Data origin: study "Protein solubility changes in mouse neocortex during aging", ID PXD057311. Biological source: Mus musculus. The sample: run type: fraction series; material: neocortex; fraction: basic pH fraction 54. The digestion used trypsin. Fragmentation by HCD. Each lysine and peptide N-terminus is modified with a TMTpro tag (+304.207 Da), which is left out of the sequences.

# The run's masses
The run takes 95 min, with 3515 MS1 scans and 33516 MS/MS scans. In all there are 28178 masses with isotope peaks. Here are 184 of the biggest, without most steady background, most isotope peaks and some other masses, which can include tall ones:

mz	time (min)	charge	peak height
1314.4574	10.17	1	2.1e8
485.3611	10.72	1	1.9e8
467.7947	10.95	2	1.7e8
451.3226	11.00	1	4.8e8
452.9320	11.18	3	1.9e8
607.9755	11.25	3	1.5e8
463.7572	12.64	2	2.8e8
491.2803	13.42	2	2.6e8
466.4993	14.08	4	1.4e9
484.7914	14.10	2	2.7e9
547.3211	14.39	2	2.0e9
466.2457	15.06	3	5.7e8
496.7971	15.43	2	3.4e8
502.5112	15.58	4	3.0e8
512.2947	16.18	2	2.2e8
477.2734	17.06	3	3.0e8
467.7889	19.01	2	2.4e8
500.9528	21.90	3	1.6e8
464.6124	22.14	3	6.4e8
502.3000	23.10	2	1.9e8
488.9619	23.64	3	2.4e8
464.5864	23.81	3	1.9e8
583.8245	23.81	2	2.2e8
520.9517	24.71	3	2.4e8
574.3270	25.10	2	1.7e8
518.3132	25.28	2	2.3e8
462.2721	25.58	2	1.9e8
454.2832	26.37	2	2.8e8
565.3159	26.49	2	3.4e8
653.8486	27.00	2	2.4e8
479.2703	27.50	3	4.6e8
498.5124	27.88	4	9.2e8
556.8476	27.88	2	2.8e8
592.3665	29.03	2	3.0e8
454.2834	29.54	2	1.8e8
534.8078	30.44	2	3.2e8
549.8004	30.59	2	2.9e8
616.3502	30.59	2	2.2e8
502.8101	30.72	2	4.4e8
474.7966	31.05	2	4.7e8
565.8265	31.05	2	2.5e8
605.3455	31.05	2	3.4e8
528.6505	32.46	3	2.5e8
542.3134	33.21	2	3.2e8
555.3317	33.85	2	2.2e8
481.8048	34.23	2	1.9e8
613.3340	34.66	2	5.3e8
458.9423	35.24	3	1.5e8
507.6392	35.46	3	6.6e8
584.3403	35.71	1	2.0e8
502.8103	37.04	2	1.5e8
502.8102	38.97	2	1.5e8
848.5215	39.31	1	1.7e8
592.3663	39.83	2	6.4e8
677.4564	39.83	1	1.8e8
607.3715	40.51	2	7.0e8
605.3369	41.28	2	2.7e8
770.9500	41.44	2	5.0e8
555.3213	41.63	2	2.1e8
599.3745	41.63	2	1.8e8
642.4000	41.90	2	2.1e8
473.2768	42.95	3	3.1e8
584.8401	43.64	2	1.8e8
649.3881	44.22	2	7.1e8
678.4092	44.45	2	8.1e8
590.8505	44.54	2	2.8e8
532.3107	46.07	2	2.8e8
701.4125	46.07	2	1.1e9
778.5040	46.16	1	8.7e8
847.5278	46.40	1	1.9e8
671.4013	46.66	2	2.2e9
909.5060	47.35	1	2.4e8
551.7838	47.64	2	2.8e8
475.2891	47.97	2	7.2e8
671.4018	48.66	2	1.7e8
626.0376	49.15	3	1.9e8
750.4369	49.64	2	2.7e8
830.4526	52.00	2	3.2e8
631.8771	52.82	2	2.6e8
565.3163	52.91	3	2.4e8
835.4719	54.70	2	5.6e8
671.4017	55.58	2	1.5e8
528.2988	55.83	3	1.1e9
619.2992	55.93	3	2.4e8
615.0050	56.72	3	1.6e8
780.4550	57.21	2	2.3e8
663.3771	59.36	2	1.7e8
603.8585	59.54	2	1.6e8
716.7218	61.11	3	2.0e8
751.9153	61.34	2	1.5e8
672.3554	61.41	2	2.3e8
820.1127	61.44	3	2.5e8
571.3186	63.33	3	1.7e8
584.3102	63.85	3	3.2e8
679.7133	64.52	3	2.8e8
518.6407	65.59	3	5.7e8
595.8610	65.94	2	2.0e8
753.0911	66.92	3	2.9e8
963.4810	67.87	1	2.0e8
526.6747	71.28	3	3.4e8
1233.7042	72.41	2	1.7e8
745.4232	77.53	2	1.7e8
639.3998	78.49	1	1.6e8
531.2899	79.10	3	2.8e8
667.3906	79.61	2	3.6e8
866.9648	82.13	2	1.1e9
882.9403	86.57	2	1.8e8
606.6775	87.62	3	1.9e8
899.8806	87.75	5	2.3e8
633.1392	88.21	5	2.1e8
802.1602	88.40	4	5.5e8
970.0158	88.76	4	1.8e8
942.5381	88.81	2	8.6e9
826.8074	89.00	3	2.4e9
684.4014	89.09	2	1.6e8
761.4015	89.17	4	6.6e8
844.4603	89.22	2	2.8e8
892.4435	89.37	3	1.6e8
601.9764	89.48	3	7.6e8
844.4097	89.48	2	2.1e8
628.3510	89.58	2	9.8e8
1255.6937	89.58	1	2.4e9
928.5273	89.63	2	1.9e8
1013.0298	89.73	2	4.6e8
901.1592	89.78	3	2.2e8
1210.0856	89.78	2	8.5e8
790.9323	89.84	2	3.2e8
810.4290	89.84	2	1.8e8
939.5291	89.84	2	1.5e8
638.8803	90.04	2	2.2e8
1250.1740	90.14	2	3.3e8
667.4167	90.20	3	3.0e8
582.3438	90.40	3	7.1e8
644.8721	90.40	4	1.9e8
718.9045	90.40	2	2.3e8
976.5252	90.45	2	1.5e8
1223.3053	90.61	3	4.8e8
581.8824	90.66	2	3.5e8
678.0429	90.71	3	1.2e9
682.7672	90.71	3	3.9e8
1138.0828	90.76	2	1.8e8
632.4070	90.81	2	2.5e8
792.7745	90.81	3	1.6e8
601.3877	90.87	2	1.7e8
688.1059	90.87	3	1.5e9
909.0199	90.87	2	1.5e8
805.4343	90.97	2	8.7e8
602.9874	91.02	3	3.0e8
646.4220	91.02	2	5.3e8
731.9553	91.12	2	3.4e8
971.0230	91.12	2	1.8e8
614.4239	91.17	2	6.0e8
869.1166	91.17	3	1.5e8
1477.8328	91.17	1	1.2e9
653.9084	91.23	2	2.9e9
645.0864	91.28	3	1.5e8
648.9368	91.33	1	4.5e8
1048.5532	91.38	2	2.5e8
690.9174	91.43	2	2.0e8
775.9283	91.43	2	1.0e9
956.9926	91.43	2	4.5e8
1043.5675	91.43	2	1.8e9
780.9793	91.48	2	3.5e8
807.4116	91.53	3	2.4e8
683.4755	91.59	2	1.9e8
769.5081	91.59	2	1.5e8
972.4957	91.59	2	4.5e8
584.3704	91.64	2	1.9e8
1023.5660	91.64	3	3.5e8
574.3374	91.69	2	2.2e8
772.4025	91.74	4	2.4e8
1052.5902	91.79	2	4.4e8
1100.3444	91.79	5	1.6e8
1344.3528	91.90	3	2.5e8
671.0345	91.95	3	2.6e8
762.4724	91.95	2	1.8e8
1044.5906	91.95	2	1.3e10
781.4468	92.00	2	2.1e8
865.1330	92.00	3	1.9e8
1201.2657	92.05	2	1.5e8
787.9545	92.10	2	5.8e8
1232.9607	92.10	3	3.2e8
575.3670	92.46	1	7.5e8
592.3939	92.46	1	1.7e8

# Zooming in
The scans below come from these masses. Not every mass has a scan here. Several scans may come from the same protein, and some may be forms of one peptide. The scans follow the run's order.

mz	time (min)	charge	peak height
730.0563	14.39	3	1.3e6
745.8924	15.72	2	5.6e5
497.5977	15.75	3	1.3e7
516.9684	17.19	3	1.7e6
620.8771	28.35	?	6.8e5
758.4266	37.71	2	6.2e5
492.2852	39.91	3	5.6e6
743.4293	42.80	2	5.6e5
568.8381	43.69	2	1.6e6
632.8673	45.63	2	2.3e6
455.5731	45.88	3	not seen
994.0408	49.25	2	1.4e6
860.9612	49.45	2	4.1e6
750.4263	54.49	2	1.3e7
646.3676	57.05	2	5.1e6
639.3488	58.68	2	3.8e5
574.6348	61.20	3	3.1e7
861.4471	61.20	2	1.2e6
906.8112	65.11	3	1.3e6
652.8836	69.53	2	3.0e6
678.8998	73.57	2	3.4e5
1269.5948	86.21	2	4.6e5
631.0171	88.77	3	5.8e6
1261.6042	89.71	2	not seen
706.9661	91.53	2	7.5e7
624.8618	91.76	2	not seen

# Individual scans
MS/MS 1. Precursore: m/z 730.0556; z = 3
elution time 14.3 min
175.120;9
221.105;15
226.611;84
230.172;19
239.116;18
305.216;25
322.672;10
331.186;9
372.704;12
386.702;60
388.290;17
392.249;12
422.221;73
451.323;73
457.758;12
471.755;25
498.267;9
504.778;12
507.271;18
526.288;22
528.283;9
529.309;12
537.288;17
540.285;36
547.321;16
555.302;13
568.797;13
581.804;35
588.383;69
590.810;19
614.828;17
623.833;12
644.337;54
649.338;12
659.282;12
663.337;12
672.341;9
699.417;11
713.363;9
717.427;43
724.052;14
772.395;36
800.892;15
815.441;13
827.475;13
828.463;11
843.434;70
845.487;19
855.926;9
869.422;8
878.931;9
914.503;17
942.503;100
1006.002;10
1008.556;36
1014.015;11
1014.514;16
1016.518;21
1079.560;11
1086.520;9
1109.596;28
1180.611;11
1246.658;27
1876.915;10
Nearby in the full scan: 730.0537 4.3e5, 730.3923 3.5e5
Proposed sequence: SHDQAVHTYQEHK (99%)
Source protein: Leukotriene A-4 hydrolase (Lta4h, P24527)
Peaks accounted for:
ion	m/z
HT-H2O internal	221.105
HT internal	239.116
cleaved tag	305.216
b3++	322.672
b4++	386.702
b1	392.249
b5++	422.221
y1	451.323
b6++	471.755
y5++	504.778
b2	529.309
b7++	540.285
y6++	555.302
b8-H2O++	581.804
y2	588.383
b8++	590.810
y7-H2O++	614.828
y7++	623.833
b3	644.337
b9-H2O++	663.337
b9++	672.341
y3-H2O	699.417
y3	717.427
prec-H2O+++	724.052
b4	772.395
b11++	800.892
a5	815.441
y4-H2O	827.475
y4-NH3	828.463
b5	843.434
y4	845.487
b12++	869.422
a6	914.503
b6	942.503
y5	1008.556
b7	1079.560
y6	1109.596
b8	1180.611
y7	1246.658

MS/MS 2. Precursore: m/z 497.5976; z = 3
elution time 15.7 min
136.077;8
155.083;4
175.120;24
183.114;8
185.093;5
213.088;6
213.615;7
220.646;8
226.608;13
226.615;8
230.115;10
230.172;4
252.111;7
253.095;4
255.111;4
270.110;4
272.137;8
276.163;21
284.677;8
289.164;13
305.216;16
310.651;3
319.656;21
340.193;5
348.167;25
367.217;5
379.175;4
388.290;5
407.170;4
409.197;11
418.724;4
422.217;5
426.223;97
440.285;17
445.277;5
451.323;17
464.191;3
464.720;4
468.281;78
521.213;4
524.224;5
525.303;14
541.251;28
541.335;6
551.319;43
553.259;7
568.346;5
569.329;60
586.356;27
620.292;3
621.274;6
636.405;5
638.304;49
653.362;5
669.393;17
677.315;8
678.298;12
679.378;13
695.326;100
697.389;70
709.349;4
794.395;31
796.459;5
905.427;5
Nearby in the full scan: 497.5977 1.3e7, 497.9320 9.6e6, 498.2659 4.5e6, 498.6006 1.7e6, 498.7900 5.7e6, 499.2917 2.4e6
Proposed sequence: YTQVGPDHNR (99%)
Source protein: ATP-dependent RNA helicase A (Dhx9, O70133)
Peaks accounted for:
ion	m/z
imm Y	136.077
GP internal	155.083
y1	175.120
PD-CO internal	185.093
PD internal	213.088
y3++	213.615
TQ internal	230.115
HN internal	252.111
DH internal	253.095
GPD internal	270.110
y2-NH3	272.137
y2	289.164
cleaved tag	305.216
y5-H2O++	310.651
y5++	319.656
y6++	348.167
GPDH internal	407.170
y3-NH3	409.197
y3	426.223
a1	440.285
PDHN internal	464.191
b1	468.281
y4-NH3	524.224
y4	541.251
a2	541.335
b2-H2O	551.319
b2	569.329
y5-H2O	620.292
y5-NH3	621.274
y5	638.304
a3	669.393
y6-H2O	677.315
y6-NH3	678.298
b3-H2O	679.378
y6	695.326
b3	697.389
y7	794.395
b4	796.459
y8-NH3	905.427

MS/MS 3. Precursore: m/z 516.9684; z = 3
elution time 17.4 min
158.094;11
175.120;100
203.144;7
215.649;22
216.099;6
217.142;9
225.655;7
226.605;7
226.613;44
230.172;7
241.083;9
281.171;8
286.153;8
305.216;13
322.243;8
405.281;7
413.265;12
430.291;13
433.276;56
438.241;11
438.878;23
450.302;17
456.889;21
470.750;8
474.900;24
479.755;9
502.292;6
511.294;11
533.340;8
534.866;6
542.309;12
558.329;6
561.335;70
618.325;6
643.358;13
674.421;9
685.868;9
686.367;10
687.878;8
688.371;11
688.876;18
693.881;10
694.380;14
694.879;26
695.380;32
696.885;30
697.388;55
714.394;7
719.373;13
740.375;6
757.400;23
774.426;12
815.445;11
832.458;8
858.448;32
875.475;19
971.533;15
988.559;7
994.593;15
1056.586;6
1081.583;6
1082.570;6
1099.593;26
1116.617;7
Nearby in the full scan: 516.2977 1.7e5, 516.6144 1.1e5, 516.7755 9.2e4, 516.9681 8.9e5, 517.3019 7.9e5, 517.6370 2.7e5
Proposed sequence: QQLTNTEVRR (99%)
Source protein: Dynamin-like GTPase OPA1, mitochondrial (Opa1, P58281)
Peaks accounted for:
ion	m/z
y1-NH3	158.094
y1	175.120
y3++	215.649
TN internal	216.099
cleaved tag	305.216
a1	405.281
y3-NH3	413.265
y3	430.291
b1	433.276
y7++	438.241
prec-NH3+++	511.294
a2	533.340
y4-NH3	542.309
b2	561.335
y5-NH3	643.358
b3	674.421
y6-NH3	757.400
y6	774.426
y7-NH3	858.448
y7	875.475
y8-NH3	971.533
y8	988.559
y9-NH3	1099.593
y9	1116.617

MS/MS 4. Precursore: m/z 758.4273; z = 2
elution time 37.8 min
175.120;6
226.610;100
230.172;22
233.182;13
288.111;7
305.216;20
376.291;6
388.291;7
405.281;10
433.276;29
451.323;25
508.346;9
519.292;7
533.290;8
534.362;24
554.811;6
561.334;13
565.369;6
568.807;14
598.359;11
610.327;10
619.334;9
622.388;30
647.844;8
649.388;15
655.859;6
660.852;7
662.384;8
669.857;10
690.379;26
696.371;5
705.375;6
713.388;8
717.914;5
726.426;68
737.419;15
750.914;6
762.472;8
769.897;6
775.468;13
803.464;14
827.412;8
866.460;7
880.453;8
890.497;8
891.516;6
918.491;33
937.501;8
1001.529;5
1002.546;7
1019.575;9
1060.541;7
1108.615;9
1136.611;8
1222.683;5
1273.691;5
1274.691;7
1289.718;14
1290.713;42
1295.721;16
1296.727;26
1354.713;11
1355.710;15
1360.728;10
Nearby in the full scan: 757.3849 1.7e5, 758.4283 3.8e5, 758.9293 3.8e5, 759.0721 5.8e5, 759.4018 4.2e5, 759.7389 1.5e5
Proposed sequence: QQEIDM[+15.9949]K (99%)
Source protein: Unconventional myosin-VI (Myo6, Q64331)
Peaks accounted for:
ion	m/z
cleaved tag	305.216
a1	405.281
b1	433.276
y1	451.323
y6-H2O++	533.290
y2-CH4SO	534.362
b2	561.334
y2	598.359
y3-CH4SO	649.388
a3	662.384
b3	690.379
y3	713.388
prec-CH4SO++	726.426
y4-CH4SO	762.472
a4	775.468
b4	803.464
a5	890.497
y5-CH4SO	891.516
b5	918.491
y5-H2O	937.501
b6-CH4SO	1001.529
y6-CH4SO	1019.575

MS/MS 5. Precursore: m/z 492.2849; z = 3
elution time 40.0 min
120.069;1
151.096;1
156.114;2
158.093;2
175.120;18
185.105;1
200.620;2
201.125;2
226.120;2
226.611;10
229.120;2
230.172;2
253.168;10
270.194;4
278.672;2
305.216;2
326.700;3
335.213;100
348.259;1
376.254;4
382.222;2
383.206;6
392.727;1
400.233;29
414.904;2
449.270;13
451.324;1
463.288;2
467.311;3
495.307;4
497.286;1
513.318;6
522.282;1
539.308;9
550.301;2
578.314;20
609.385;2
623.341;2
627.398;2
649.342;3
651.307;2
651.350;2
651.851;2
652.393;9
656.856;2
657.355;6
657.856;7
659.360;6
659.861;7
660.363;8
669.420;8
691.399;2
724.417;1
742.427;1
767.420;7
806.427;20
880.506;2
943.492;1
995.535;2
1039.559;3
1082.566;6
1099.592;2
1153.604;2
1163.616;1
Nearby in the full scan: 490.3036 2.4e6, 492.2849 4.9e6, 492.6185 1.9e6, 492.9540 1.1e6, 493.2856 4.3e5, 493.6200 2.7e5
Proposed sequence: ASDLDIRPQR (99%)
Source protein: Unconventional myosin-IXa (Myo9a, Q8C170)
Peaks accounted for:
ion	m/z
y1-NH3	158.093
y1	175.120
y3++	200.620
DL-CO internal	201.125
PQ internal	226.120
DL internal	229.120
IR internal	270.194
y4++	278.672
cleaved tag	305.216
y5-NH3++	326.700
y5++	335.213
a1	348.259
b1	376.254
y3-H2O	382.222
y3-NH3	383.206
y6++	392.727
y3	400.233
y7++	449.270
b2	463.288
IRPQ internal	495.307
y4-NH3	539.308
y9++	550.301
b3	578.314
y5-NH3	652.393
y5	669.420
b4	691.399
y6-NH3	767.420
b5	806.427
y7-NH3	880.506
y8-NH3	995.535
y9-NH3	1082.566
y9	1099.592

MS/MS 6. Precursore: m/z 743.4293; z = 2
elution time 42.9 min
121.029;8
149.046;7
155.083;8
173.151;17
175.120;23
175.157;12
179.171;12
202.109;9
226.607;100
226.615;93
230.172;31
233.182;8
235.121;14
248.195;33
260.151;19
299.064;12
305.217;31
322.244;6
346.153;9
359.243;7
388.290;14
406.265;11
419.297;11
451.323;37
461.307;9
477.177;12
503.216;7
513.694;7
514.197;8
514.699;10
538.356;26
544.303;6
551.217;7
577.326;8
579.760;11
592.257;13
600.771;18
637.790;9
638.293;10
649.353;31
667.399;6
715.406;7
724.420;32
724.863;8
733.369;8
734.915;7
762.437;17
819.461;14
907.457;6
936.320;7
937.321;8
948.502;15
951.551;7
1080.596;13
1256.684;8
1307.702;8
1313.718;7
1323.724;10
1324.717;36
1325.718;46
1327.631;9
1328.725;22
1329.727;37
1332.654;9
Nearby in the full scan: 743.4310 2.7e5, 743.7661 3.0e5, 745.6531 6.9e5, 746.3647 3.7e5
Proposed sequence: TENLGESK (99%)
Source protein: Nesprin-1 (Syne1, Q6ZWR6)
Peaks accounted for:
ion	m/z
cleaved tag	305.217
b1	406.265
y1	451.323
y2	538.356
b3	649.353
y3	667.399
y4	724.420
prec-NH3++	734.915
b4	762.437
b5	819.461
b6	948.502
y6	951.551
y7	1080.596

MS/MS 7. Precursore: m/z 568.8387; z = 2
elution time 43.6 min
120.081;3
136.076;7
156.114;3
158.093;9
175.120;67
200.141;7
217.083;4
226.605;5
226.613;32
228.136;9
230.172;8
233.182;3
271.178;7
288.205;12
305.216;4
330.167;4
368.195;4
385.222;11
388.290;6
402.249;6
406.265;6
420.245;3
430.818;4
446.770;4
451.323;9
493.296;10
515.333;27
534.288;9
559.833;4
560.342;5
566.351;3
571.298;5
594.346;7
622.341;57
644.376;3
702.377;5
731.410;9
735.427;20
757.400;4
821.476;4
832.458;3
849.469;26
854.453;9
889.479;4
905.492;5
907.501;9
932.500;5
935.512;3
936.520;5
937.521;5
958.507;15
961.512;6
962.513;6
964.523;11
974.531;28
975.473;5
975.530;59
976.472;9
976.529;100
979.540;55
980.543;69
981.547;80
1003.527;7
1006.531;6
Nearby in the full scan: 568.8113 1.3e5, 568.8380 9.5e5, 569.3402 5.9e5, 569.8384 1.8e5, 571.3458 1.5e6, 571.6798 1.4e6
Proposed sequence: TSEINLR (99%)
Source protein: Nesprin-1 (Syne1, Q6ZWR6)
Peaks accounted for:
ion	m/z
y1-NH3	158.093
y1	175.120
y2-NH3	271.178
y2	288.205
cleaved tag	305.216
SEI internal	330.167
y3-NH3	385.222
y3	402.249
b1	406.265
b2	493.296
y4	515.333
prec-H2O++	559.833
a3	594.346
b3	622.341
y5	644.376
y6	731.410
b4	735.427
a5	821.476
b5	849.469

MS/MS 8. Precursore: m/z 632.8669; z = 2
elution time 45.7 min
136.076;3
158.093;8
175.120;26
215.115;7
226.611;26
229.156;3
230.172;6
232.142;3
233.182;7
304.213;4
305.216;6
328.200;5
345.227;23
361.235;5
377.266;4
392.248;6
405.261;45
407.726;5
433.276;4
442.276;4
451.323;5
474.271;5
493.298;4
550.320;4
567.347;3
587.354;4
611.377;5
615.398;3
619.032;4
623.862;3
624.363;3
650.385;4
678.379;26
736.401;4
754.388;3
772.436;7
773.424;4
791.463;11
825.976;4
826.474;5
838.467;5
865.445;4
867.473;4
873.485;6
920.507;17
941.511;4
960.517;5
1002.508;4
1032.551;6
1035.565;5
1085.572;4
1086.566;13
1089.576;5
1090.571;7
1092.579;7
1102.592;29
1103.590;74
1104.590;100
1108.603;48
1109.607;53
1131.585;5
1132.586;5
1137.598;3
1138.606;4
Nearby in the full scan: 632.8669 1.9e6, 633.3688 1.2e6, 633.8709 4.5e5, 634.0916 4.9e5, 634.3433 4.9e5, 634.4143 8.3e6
Proposed sequence: STGQLELGR (99%)
Source protein: Arf-GAP with GTPase, ANK repeat and PH domain-containing protein 1 (Agap1, E9Q3K3)
Peaks accounted for:
ion	m/z
y1-NH3	158.093
y1	175.120
y2-NH3	215.115
y2	232.142
cleaved tag	305.216
y3-NH3	328.200
y3	345.227
b1	392.248
y4	474.271
b2	493.298
b3	550.320
y5	587.354
prec-H2O++	623.862
prec-H2O++ 13C	624.363
a4	650.385
b4	678.379
y7	772.436
b5	791.463
y8	873.485
b6	920.507

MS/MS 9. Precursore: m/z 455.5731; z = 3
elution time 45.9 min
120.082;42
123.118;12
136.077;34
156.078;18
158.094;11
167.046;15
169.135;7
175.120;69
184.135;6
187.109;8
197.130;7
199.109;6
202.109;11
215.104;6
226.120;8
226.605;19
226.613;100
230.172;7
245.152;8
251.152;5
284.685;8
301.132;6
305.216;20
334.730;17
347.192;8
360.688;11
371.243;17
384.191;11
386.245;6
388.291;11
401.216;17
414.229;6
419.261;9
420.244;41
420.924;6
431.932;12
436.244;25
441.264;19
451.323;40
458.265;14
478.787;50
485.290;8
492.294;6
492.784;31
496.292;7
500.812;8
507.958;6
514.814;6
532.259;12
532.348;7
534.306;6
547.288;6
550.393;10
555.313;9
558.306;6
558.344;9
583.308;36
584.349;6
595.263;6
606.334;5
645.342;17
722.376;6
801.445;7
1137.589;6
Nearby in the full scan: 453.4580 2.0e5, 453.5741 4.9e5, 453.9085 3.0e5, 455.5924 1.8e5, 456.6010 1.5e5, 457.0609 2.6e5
Proposed sequence: DYHLMPER (99%)
Source protein: Kelch-like protein 18 (Klhl18, E9Q4F2)
Peaks accounted for:
ion	m/z
imm Y	136.077
y1-NH3	158.094
y1	175.120
cleaved tag	305.216
b3++	360.688
y3-NH3	384.191
y3	401.216
b1	420.244
y4	532.259
a2	555.313
b2	583.308
y5	645.342

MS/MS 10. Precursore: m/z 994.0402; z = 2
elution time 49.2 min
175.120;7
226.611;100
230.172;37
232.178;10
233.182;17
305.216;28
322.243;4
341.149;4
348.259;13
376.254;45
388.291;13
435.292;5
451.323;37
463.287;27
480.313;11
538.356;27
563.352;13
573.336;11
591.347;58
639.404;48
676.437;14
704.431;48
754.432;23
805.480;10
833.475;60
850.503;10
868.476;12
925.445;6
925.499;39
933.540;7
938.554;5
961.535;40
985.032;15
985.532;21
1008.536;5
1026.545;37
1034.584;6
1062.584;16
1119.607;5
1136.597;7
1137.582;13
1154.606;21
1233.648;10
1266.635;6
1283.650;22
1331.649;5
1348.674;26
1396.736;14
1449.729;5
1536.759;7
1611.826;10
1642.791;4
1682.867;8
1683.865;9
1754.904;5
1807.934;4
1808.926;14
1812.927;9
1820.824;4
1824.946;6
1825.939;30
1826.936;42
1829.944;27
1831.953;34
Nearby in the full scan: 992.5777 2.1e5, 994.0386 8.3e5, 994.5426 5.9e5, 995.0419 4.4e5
Proposed sequence: ASQLEQTGNDTSK (99%)
Source protein: Nesprin-1 (Syne1, Q6ZWR6)
Peaks accounted for:
ion	m/z
cleaved tag	305.216
a1	348.259
b1	376.254
a2	435.292
y1	451.323
b2	463.287
y2	538.356
a3	563.352
b3-H2O	573.336
b3	591.347
y3	639.404
a4	676.437
b4	704.431
y4	754.432
a5	805.480
b5	833.475
y5	868.476
y6	925.499
a6	933.540
b6	961.535
prec-H2O++	985.032
prec-NH3++	985.532
y7-H2O	1008.536
y7	1026.545
a7	1034.584
b7	1062.584
b8	1119.607
y8-H2O	1136.597
y8-NH3	1137.582
y8	1154.606
b9	1233.648
y9	1283.650
b10-NH3	1331.649
b10	1348.674
y10	1396.736
b11	1449.729
b12	1536.759
y12	1611.826

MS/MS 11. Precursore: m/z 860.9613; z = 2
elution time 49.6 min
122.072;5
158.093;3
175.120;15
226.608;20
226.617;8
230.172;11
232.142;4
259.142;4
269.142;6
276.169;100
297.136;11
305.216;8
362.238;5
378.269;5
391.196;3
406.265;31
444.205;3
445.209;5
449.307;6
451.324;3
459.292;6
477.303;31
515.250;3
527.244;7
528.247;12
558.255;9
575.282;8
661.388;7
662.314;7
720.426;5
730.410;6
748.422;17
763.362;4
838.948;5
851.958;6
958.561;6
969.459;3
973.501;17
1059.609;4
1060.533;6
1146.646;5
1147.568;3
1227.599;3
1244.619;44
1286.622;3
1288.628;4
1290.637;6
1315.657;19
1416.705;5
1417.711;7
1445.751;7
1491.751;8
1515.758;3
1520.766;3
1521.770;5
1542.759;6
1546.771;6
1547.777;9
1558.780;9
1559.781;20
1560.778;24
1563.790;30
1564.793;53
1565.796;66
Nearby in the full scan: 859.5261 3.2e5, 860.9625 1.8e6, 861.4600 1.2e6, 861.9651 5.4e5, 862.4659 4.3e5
Proposed sequence: TAPSSPLTSPSDTR (99%)
Source protein: Testis-expressed protein 2 (Tex2, Q6ZPJ0)
Peaks accounted for:
ion	m/z
y1-NH3	158.093
y1	175.120
y2-NH3	259.142
y2	276.169
cleaved tag	305.216
a1	378.269
y3	391.196
b1	406.265
a2	449.307
b2-H2O	459.292
b2	477.303
y5-NH3	558.255
y5	575.282
b4	661.388
y6	662.314
a5	720.426
b5-H2O	730.410
b5	748.422
y7	763.362
prec-H2O++	851.958
b7	958.561
y9	973.501
b8	1059.609
y10	1060.533
b9	1146.646
y11	1147.568
y12-NH3	1227.599
y12	1244.619
y13	1315.657
b12	1445.751

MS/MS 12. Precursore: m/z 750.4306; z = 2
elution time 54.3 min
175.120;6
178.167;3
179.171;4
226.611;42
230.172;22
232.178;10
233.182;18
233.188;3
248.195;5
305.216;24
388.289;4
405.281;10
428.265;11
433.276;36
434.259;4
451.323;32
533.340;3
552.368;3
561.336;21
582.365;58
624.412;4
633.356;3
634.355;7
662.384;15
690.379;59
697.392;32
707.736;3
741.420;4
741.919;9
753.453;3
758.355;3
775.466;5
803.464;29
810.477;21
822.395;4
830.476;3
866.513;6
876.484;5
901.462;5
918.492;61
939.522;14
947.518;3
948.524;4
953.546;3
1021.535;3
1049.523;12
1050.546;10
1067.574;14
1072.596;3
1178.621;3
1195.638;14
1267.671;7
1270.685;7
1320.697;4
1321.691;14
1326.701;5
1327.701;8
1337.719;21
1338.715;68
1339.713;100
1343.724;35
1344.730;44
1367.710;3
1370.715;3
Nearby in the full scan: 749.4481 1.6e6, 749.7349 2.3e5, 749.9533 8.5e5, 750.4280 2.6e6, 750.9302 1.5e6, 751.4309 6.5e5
Relative to scan 4, the neutral mass is about 15.99 Da lighter. The peaks in common include that scan's b1, b2, b3, b4, b5 and y1. Moved by the same mass: that scan's y2 to 582.365, y3 to 697.392.
Proposed sequence: QQEIDMK (99%)
Source protein: Unconventional myosin-VI (Myo6, Q64331)
Peaks accounted for:
ion	m/z
cleaved tag	305.216
a1	405.281
b1	433.276
y1	451.323
a2	533.340
b2	561.336
y2	582.365
a3	662.384
b3	690.379
y3	697.392
prec-H2O++	741.420
prec-NH3++	741.919
a4	775.466
b4	803.464
y4	810.477
b5-NH3	901.462
b5	918.492
y5	939.522
y6-NH3	1050.546
y6	1067.574

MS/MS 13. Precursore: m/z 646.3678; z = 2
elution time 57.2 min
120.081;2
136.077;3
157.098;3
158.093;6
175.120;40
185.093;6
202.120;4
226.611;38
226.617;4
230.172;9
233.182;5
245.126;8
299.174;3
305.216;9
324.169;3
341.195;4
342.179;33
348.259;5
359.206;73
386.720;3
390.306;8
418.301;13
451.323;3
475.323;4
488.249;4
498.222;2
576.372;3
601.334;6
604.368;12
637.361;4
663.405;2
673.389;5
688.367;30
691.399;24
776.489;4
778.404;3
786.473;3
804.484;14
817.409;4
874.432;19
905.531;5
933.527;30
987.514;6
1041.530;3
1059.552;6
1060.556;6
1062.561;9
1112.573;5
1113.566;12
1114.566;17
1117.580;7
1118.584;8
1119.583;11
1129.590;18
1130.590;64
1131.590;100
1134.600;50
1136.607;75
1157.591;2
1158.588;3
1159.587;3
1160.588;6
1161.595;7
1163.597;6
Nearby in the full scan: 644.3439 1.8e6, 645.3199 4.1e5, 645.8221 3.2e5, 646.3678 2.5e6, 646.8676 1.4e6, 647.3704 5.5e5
Proposed sequence: LGESLEPSR (99%)
Source protein: Nesprin-1 (Syne1, Q6ZWR6)
Peaks accounted for:
ion	m/z
y1-NH3	158.093
y1	175.120
y2-NH3	245.126
cleaved tag	305.216
y3-H2O	341.195
y3-NH3	342.179
y3	359.206
a1	390.306
b1	418.301
b2	475.323
y4	488.249
a3	576.372
y5	601.334
b3	604.368
prec-H2O++	637.361
a4	663.405
b4-H2O	673.389
y6	688.367
b4	691.399
a5	776.489
b5-H2O	786.473
b5	804.484
y7	817.409
y8	874.432
a6	905.531
b6	933.527

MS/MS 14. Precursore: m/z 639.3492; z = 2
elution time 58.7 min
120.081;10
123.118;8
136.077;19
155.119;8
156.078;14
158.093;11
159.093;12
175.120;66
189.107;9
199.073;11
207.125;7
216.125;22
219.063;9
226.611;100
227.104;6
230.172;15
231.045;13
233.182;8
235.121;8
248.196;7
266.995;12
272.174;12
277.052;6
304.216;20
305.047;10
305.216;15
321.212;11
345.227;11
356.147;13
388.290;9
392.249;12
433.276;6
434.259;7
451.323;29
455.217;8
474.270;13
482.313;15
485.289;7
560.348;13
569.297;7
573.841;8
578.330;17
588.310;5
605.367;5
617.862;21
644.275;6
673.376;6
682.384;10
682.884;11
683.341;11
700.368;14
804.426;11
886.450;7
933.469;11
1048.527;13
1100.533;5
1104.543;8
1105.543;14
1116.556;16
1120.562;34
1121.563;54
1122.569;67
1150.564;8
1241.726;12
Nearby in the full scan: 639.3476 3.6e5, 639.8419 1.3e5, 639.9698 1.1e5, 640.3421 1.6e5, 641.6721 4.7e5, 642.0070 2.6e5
Proposed sequence: SWPEEVAR (99%)
Source protein: Histone-lysine N-methyltransferase SETD1A (Setd1a, E9PYH6)
Peaks accounted for:
ion	m/z
y1-NH3	158.093
imm W	159.093
y1	175.120
cleaved tag	305.216
y3	345.227
PEE internal	356.147
b1	392.249
PEEV internal	455.217
y4	474.270
b2	578.330
y6-NH3	683.341
y6	700.368
b4	804.426
y7	886.450
b5	933.469

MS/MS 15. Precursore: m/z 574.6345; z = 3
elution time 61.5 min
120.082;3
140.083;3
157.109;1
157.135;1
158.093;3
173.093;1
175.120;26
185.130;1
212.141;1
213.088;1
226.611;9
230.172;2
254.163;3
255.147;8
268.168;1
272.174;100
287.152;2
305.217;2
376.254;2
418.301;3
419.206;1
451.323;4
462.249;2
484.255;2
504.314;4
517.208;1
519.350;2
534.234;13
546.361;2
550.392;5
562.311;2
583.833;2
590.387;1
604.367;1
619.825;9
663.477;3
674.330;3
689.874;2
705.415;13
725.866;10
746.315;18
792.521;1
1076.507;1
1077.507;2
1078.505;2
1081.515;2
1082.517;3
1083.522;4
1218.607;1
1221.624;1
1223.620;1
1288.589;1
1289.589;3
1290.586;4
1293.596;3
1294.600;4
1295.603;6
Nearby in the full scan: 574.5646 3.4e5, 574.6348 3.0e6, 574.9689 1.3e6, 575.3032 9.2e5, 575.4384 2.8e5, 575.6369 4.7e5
Proposed sequence: LTADFRDDPDPR (99%)
Source protein: Aspartate aminotransferase, cytoplasmic (Got1, P05201)
Peaks accounted for:
ion	m/z
imm F	120.082
y1-H2O	157.109
y1-NH3	158.093
TA internal	173.093
y1	175.120
DP internal	213.088
y2-H2O	254.163
y2-NH3	255.147
y2	272.174
cleaved tag	305.217
b1	418.301
DFR internal	419.206
y4	484.255
b2	519.350
DFRD internal	534.234
b7++	562.311
b3	590.387
b8++	619.825
b4	705.415
b10++	725.866
b8-NH3	1221.624

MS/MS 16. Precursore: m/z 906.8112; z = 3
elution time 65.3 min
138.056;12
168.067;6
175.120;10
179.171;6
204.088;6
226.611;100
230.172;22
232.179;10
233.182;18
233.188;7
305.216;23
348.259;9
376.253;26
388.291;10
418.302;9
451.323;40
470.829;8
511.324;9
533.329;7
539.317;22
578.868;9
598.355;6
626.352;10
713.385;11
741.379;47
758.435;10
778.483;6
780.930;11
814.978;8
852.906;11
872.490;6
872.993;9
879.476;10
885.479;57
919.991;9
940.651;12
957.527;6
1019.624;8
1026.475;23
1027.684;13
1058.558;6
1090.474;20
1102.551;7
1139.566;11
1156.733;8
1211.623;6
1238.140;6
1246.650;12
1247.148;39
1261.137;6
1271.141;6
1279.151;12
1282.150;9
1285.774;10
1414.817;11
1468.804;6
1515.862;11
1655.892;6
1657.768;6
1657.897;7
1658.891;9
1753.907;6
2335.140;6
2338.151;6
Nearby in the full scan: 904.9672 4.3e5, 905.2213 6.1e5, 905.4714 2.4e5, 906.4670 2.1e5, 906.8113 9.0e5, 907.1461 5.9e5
Proposed sequence: AYSDM[+15.9949]SDLTEEESGKK (99%)
Source protein: Regulator of microtubule dynamics protein 3 (Rmdn3, Q3UJU9)
Peaks accounted for:
ion	m/z
cleaved tag	305.216
a1	348.259
b1	376.253
y1	451.323
y3++	470.829
a2	511.324
b2	539.317
y5++	578.868
a3	598.355
b3	626.352
a4	713.385
b4	741.379
y8++	758.435
y9++	814.978
y10++	872.490
y10++ 13C	872.993
prec-CH4SO+++	885.479
y3	940.651
b7-CH4SO	1026.475
y4	1027.684
b7	1090.474
b8-CH4SO	1139.566
y5	1156.733
y6	1285.774
y7	1414.817
y8	1515.862

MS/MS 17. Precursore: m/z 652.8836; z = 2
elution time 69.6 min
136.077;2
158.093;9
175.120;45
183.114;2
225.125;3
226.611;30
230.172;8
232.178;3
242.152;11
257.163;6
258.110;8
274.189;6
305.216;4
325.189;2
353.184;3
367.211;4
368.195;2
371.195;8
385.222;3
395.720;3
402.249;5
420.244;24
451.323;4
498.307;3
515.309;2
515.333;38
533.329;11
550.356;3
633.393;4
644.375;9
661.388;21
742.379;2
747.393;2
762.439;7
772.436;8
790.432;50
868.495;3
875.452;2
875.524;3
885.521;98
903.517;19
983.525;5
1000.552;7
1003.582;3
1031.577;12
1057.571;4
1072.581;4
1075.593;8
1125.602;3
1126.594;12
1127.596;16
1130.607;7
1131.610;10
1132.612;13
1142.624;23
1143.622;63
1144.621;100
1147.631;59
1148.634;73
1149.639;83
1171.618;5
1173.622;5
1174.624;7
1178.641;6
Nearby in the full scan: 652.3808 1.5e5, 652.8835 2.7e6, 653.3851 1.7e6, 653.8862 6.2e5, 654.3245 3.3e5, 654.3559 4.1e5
Proposed sequence: DLQELQVR (99%)
Source protein: Nesprin-1 (Syne1, Q6ZWR6)
Peaks accounted for:
ion	m/z
y1-NH3	158.093
y1	175.120
y2-NH3	257.163
y2	274.189
cleaved tag	305.216
LQE-H2O internal	353.184
LQE internal	371.195
y3-NH3	385.222
y3	402.249
b1	420.244
y4-NH3	498.307
y4	515.333
b2	533.329
a3	633.393
y5	644.375
b3	661.388
a4	762.439
y6	772.436
b4	790.432
y7-NH3	868.495
a5	875.524
y7	885.521
b5	903.517
a6	1003.582
b6	1031.577

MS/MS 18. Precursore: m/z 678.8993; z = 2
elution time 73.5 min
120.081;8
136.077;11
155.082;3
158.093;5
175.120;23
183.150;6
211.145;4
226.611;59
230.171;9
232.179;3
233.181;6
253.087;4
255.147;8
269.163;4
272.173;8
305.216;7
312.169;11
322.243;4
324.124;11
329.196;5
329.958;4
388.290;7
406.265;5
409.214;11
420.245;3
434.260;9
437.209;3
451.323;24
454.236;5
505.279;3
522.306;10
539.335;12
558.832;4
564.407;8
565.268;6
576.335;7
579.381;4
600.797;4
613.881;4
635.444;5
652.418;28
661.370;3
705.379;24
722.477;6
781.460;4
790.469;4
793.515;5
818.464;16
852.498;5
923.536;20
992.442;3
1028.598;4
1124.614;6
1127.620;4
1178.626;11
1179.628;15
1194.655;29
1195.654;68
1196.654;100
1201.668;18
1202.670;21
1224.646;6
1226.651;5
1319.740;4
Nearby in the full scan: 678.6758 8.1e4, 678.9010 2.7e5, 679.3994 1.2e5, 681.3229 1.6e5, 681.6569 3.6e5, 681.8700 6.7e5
Proposed sequence: EAAELPLGPR (99%)
Source protein: Nesprin-1 (Syne1, Q6ZWR6)
Peaks accounted for:
ion	m/z
y1-NH3	158.093
y1	175.120
y2-NH3	255.147
y2	272.173
cleaved tag	305.216
y3-NH3	312.169
y3	329.196
a1	406.265
b1	434.260
y5-NH3	522.306
y5	539.335
b3	576.335
y6	652.418
b4	705.379
y7	781.460
a5	790.469
b5	818.464
y8	852.498
y9	923.536
b7	1028.598

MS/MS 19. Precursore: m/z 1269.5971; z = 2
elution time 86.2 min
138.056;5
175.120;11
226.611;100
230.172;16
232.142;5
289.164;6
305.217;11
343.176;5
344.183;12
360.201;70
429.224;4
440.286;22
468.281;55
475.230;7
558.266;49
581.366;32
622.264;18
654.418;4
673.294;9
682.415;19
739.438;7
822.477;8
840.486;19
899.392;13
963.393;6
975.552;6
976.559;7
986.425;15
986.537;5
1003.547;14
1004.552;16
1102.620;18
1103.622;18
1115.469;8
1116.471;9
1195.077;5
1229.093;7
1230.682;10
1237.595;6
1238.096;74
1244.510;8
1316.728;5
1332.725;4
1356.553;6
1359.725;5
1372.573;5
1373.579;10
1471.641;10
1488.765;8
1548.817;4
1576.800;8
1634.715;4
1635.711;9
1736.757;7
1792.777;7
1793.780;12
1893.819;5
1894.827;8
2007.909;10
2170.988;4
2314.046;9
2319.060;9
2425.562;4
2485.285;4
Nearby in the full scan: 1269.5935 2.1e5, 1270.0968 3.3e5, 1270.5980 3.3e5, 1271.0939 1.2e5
Proposed sequence: YLTGTYVQEESPEDM[+15.9949]DAGGR (99%)
Source protein: Arf-GAP with GTPase, ANK repeat and PH domain-containing protein 1 (Agap1, E9Q3K3)
Peaks accounted for:
ion	m/z
y1	175.120
y2	232.142
y3	289.164
cleaved tag	305.217
y4-NH3	343.176
y4	360.201
a1	440.286
b1	468.281
y5	475.230
y6-CH4SO	558.266
b2	581.366
y6	622.264
a3	654.418
y7-CH4SO	673.294
b3	682.415
b4	739.438
b5-H2O	822.477
b5	840.486
y9-CH4SO	899.392
y9	963.393
a6	975.552
a6 13C	976.559
y10-CH4SO	986.425
b6	1003.547
b6 13C	1004.552
b7	1102.620
b7 13C	1103.622
y11-CH4SO	1115.469
y11-CH4SO 13C	1116.471
b8	1230.682
prec-CH4SO++	1237.595
y12-CH4SO	1244.510
b9	1359.725
y13-CH4SO	1372.573
y14-CH4SO	1471.641
b10	1488.765
y15-CH4SO	1634.715
y17-CH4SO	1792.777
y17-CH4SO 13C	1793.780
y18-CH4SO	1893.819
y18-CH4SO 13C	1894.827

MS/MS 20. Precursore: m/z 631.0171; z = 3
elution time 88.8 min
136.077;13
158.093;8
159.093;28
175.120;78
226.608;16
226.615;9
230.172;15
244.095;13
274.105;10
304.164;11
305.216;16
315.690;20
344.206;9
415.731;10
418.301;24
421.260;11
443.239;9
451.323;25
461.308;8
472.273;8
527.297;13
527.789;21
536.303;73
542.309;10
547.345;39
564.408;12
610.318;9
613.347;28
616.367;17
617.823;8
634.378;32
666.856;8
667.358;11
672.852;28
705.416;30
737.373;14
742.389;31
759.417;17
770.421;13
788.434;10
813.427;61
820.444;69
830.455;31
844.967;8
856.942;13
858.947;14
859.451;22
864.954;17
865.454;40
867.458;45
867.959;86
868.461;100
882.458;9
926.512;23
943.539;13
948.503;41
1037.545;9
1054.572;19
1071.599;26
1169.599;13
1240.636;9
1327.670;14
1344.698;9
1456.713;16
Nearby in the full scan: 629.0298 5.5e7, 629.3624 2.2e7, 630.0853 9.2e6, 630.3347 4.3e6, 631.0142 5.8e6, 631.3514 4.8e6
Proposed sequence: LESADQLAEAVRER (99%)
Source protein: eEF1A lysine and N-terminal methyltransferase (Mettl13, Q91YR5)
Peaks accounted for:
ion	m/z
y1-NH3	158.093
y1	175.120
DQ internal	244.095
SAD internal	274.105
y2	304.164
cleaved tag	305.216
y5++	315.690
y7++	415.731
b1	418.301
y3-NH3	443.239
y8++	472.273
y9-H2O++	527.297
y9-NH3++	527.789
y9++	536.303
y4-NH3	542.309
b2	547.345
y5-NH3	613.347
b3-H2O	616.367
b3	634.378
y12++	672.852
b4	705.416
y13++	737.373
y6-NH3	742.389
y6	759.417
y7-NH3	813.427
b5	820.444
y7	830.455
y8-NH3	926.512
y8	943.539
b6	948.503
y9-NH3	1054.572
y9	1071.599
y10-NH3	1169.599
y11-NH3	1240.636
y12-NH3	1327.670
y12	1344.698
y13-NH3	1456.713

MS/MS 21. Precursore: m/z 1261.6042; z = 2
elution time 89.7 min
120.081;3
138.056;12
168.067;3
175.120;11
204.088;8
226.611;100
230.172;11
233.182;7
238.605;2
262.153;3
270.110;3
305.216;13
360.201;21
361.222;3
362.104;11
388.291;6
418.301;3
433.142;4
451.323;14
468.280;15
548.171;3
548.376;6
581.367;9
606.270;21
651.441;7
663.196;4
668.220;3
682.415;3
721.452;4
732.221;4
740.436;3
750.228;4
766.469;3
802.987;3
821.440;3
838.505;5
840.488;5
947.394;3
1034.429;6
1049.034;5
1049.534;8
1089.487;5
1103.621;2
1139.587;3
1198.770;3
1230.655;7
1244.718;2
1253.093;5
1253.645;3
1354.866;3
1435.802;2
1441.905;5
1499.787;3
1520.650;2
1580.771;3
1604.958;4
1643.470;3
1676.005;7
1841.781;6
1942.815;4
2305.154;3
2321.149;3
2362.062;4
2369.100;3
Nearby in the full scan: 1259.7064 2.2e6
Relative to scan 19, this peptide measures about 15.99 Da lighter. Recurring here: scan 19's b1, b2, b3, b5, y1 and y4. Shifted by that mass: scan 19's y6 to 606.270, y9 to 947.394.
Proposed sequence: YLTGTYVQEESPEDMDAGGR (90%)
Source protein: Arf-GAP with GTPase, ANK repeat and PH domain-containing protein 1 (Agap1, E9Q3K3)
Peaks accounted for:
ion	m/z
y1	175.120
cleaved tag	305.216
y4	360.201
DMD internal	362.104
DMDA internal	433.142
b1	468.280
b2	581.367
y6	606.270
b3	682.415
b5	840.488
y9	947.394
y10	1034.429
prec-NH3++	1253.093

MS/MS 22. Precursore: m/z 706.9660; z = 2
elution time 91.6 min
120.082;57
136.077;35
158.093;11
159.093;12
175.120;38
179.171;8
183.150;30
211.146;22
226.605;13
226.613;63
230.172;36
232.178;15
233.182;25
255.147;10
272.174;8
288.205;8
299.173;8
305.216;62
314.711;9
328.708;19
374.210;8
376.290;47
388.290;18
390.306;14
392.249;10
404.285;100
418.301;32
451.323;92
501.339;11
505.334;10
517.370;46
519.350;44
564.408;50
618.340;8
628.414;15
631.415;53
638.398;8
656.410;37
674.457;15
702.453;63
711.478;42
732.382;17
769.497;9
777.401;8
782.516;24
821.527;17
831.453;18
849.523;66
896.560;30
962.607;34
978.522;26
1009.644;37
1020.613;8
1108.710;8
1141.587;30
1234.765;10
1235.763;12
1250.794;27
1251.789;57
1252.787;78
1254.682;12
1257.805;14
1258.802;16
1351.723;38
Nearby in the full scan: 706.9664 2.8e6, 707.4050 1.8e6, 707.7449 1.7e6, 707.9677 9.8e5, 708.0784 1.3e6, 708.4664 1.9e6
Proposed sequence: VLNAFLK (99%)
Source protein: Nesprin-1 (Syne1, Q6ZWR6)
Peaks accounted for:
ion	m/z
imm F	120.082
LNA internal	299.173
cleaved tag	305.216
a1	376.290
b1	404.285
y1	451.323
b2	517.370
y2	564.408
b3	631.415
a4	674.457
b4	702.453
y3	711.478
y4	782.516
a5	821.527
b5	849.523
y5	896.560
b6	962.607
y6	1009.644

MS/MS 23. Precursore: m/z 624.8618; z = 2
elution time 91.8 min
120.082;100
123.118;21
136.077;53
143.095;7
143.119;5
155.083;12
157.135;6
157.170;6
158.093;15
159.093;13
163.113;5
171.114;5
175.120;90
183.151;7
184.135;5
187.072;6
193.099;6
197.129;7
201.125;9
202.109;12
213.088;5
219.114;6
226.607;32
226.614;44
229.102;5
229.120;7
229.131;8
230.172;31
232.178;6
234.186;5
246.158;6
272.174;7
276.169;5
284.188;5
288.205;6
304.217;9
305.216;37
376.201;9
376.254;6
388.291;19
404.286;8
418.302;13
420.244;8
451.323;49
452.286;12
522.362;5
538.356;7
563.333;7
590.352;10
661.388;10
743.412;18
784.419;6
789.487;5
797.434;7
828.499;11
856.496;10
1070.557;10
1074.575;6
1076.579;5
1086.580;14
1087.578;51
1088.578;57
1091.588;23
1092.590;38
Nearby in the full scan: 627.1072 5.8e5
Proposed sequence: FFSGIFAR (99%)
Source protein: Arf-GAP with GTPase, ANK repeat and PH domain-containing protein 1 (Agap1, E9Q3K3)
Peaks accounted for:
ion	m/z
imm F	120.082
y1-NH3	158.093
y1	175.120
y2-NH3	229.131
y2	246.158
cleaved tag	305.216
y3-NH3	376.201
b1	452.286
y5	563.333
b4	743.412
y7	797.434
a5	828.499
b5	856.496

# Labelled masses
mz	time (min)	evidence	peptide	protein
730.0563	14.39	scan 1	SHDQAVHTYQEHK	Lta4h
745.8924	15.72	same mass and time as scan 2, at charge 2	YTQVGPDHNR	Dhx9
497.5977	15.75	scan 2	YTQVGPDHNR	Dhx9
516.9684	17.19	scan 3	QQLTNTEVRR	Opa1
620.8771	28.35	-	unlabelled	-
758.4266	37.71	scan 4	QQEIDM[+15.9949]K	Myo6
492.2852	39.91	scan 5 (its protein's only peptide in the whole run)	ASDLDIRPQR	Myo9a (rests on one peptide)
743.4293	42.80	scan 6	TENLGESK	Syne1
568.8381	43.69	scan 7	TSEINLR	Syne1
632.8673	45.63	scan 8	STGQLELGR	Agap1
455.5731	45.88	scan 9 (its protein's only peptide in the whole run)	DYHLMPER	Klhl18 (rests on one peptide)
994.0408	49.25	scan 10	ASQLEQTGNDTSK	Syne1
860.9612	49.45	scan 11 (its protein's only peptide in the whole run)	TAPSSPLTSPSDTR	Tex2 (rests on one peptide)
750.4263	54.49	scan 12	QQEIDMK	Myo6
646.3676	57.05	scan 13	LGESLEPSR	Syne1
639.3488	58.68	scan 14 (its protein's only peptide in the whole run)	SWPEEVAR	Setd1a (rests on one peptide)
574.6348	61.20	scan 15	LTADFRDDPDPR	Got1
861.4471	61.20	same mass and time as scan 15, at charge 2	LTADFRDDPDPR	Got1
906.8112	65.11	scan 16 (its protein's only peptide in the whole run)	AYSDM[+15.9949]SDLTEEESGKK	Rmdn3 (rests on one peptide)
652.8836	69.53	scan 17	DLQELQVR	Syne1
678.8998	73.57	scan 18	EAAELPLGPR	Syne1
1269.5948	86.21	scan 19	YLTGTYVQEESPEDM[+15.9949]DAGGR	Agap1
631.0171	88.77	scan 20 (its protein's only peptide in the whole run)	LESADQLAEAVRER	Mettl13 (rests on one peptide)
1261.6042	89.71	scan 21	YLTGTYVQEESPEDMDAGGR	Agap1
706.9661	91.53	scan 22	VLNAFLK	Syne1
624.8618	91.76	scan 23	FFSGIFAR	Agap1

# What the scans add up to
- Scans 6, 7, 10, 13, 17, 18 and 22: 7 peptides of Nesprin-1 (Syne1, Q6ZWR6). These scans cover residues 974-980, 1400-1409, 1789-1795, 2538-2545, 3532-3539, 5164-5176 and 5995-6003 of its 8799 residues.
- Scans 8, 19, 21 and 23: 3 peptides of Arf-GAP with GTPase, ANK repeat and PH domain-containing protein 1 (Agap1, E9Q3K3). These scans cover residues 92-100, 254-261 and 339-358 of its 1056 residues.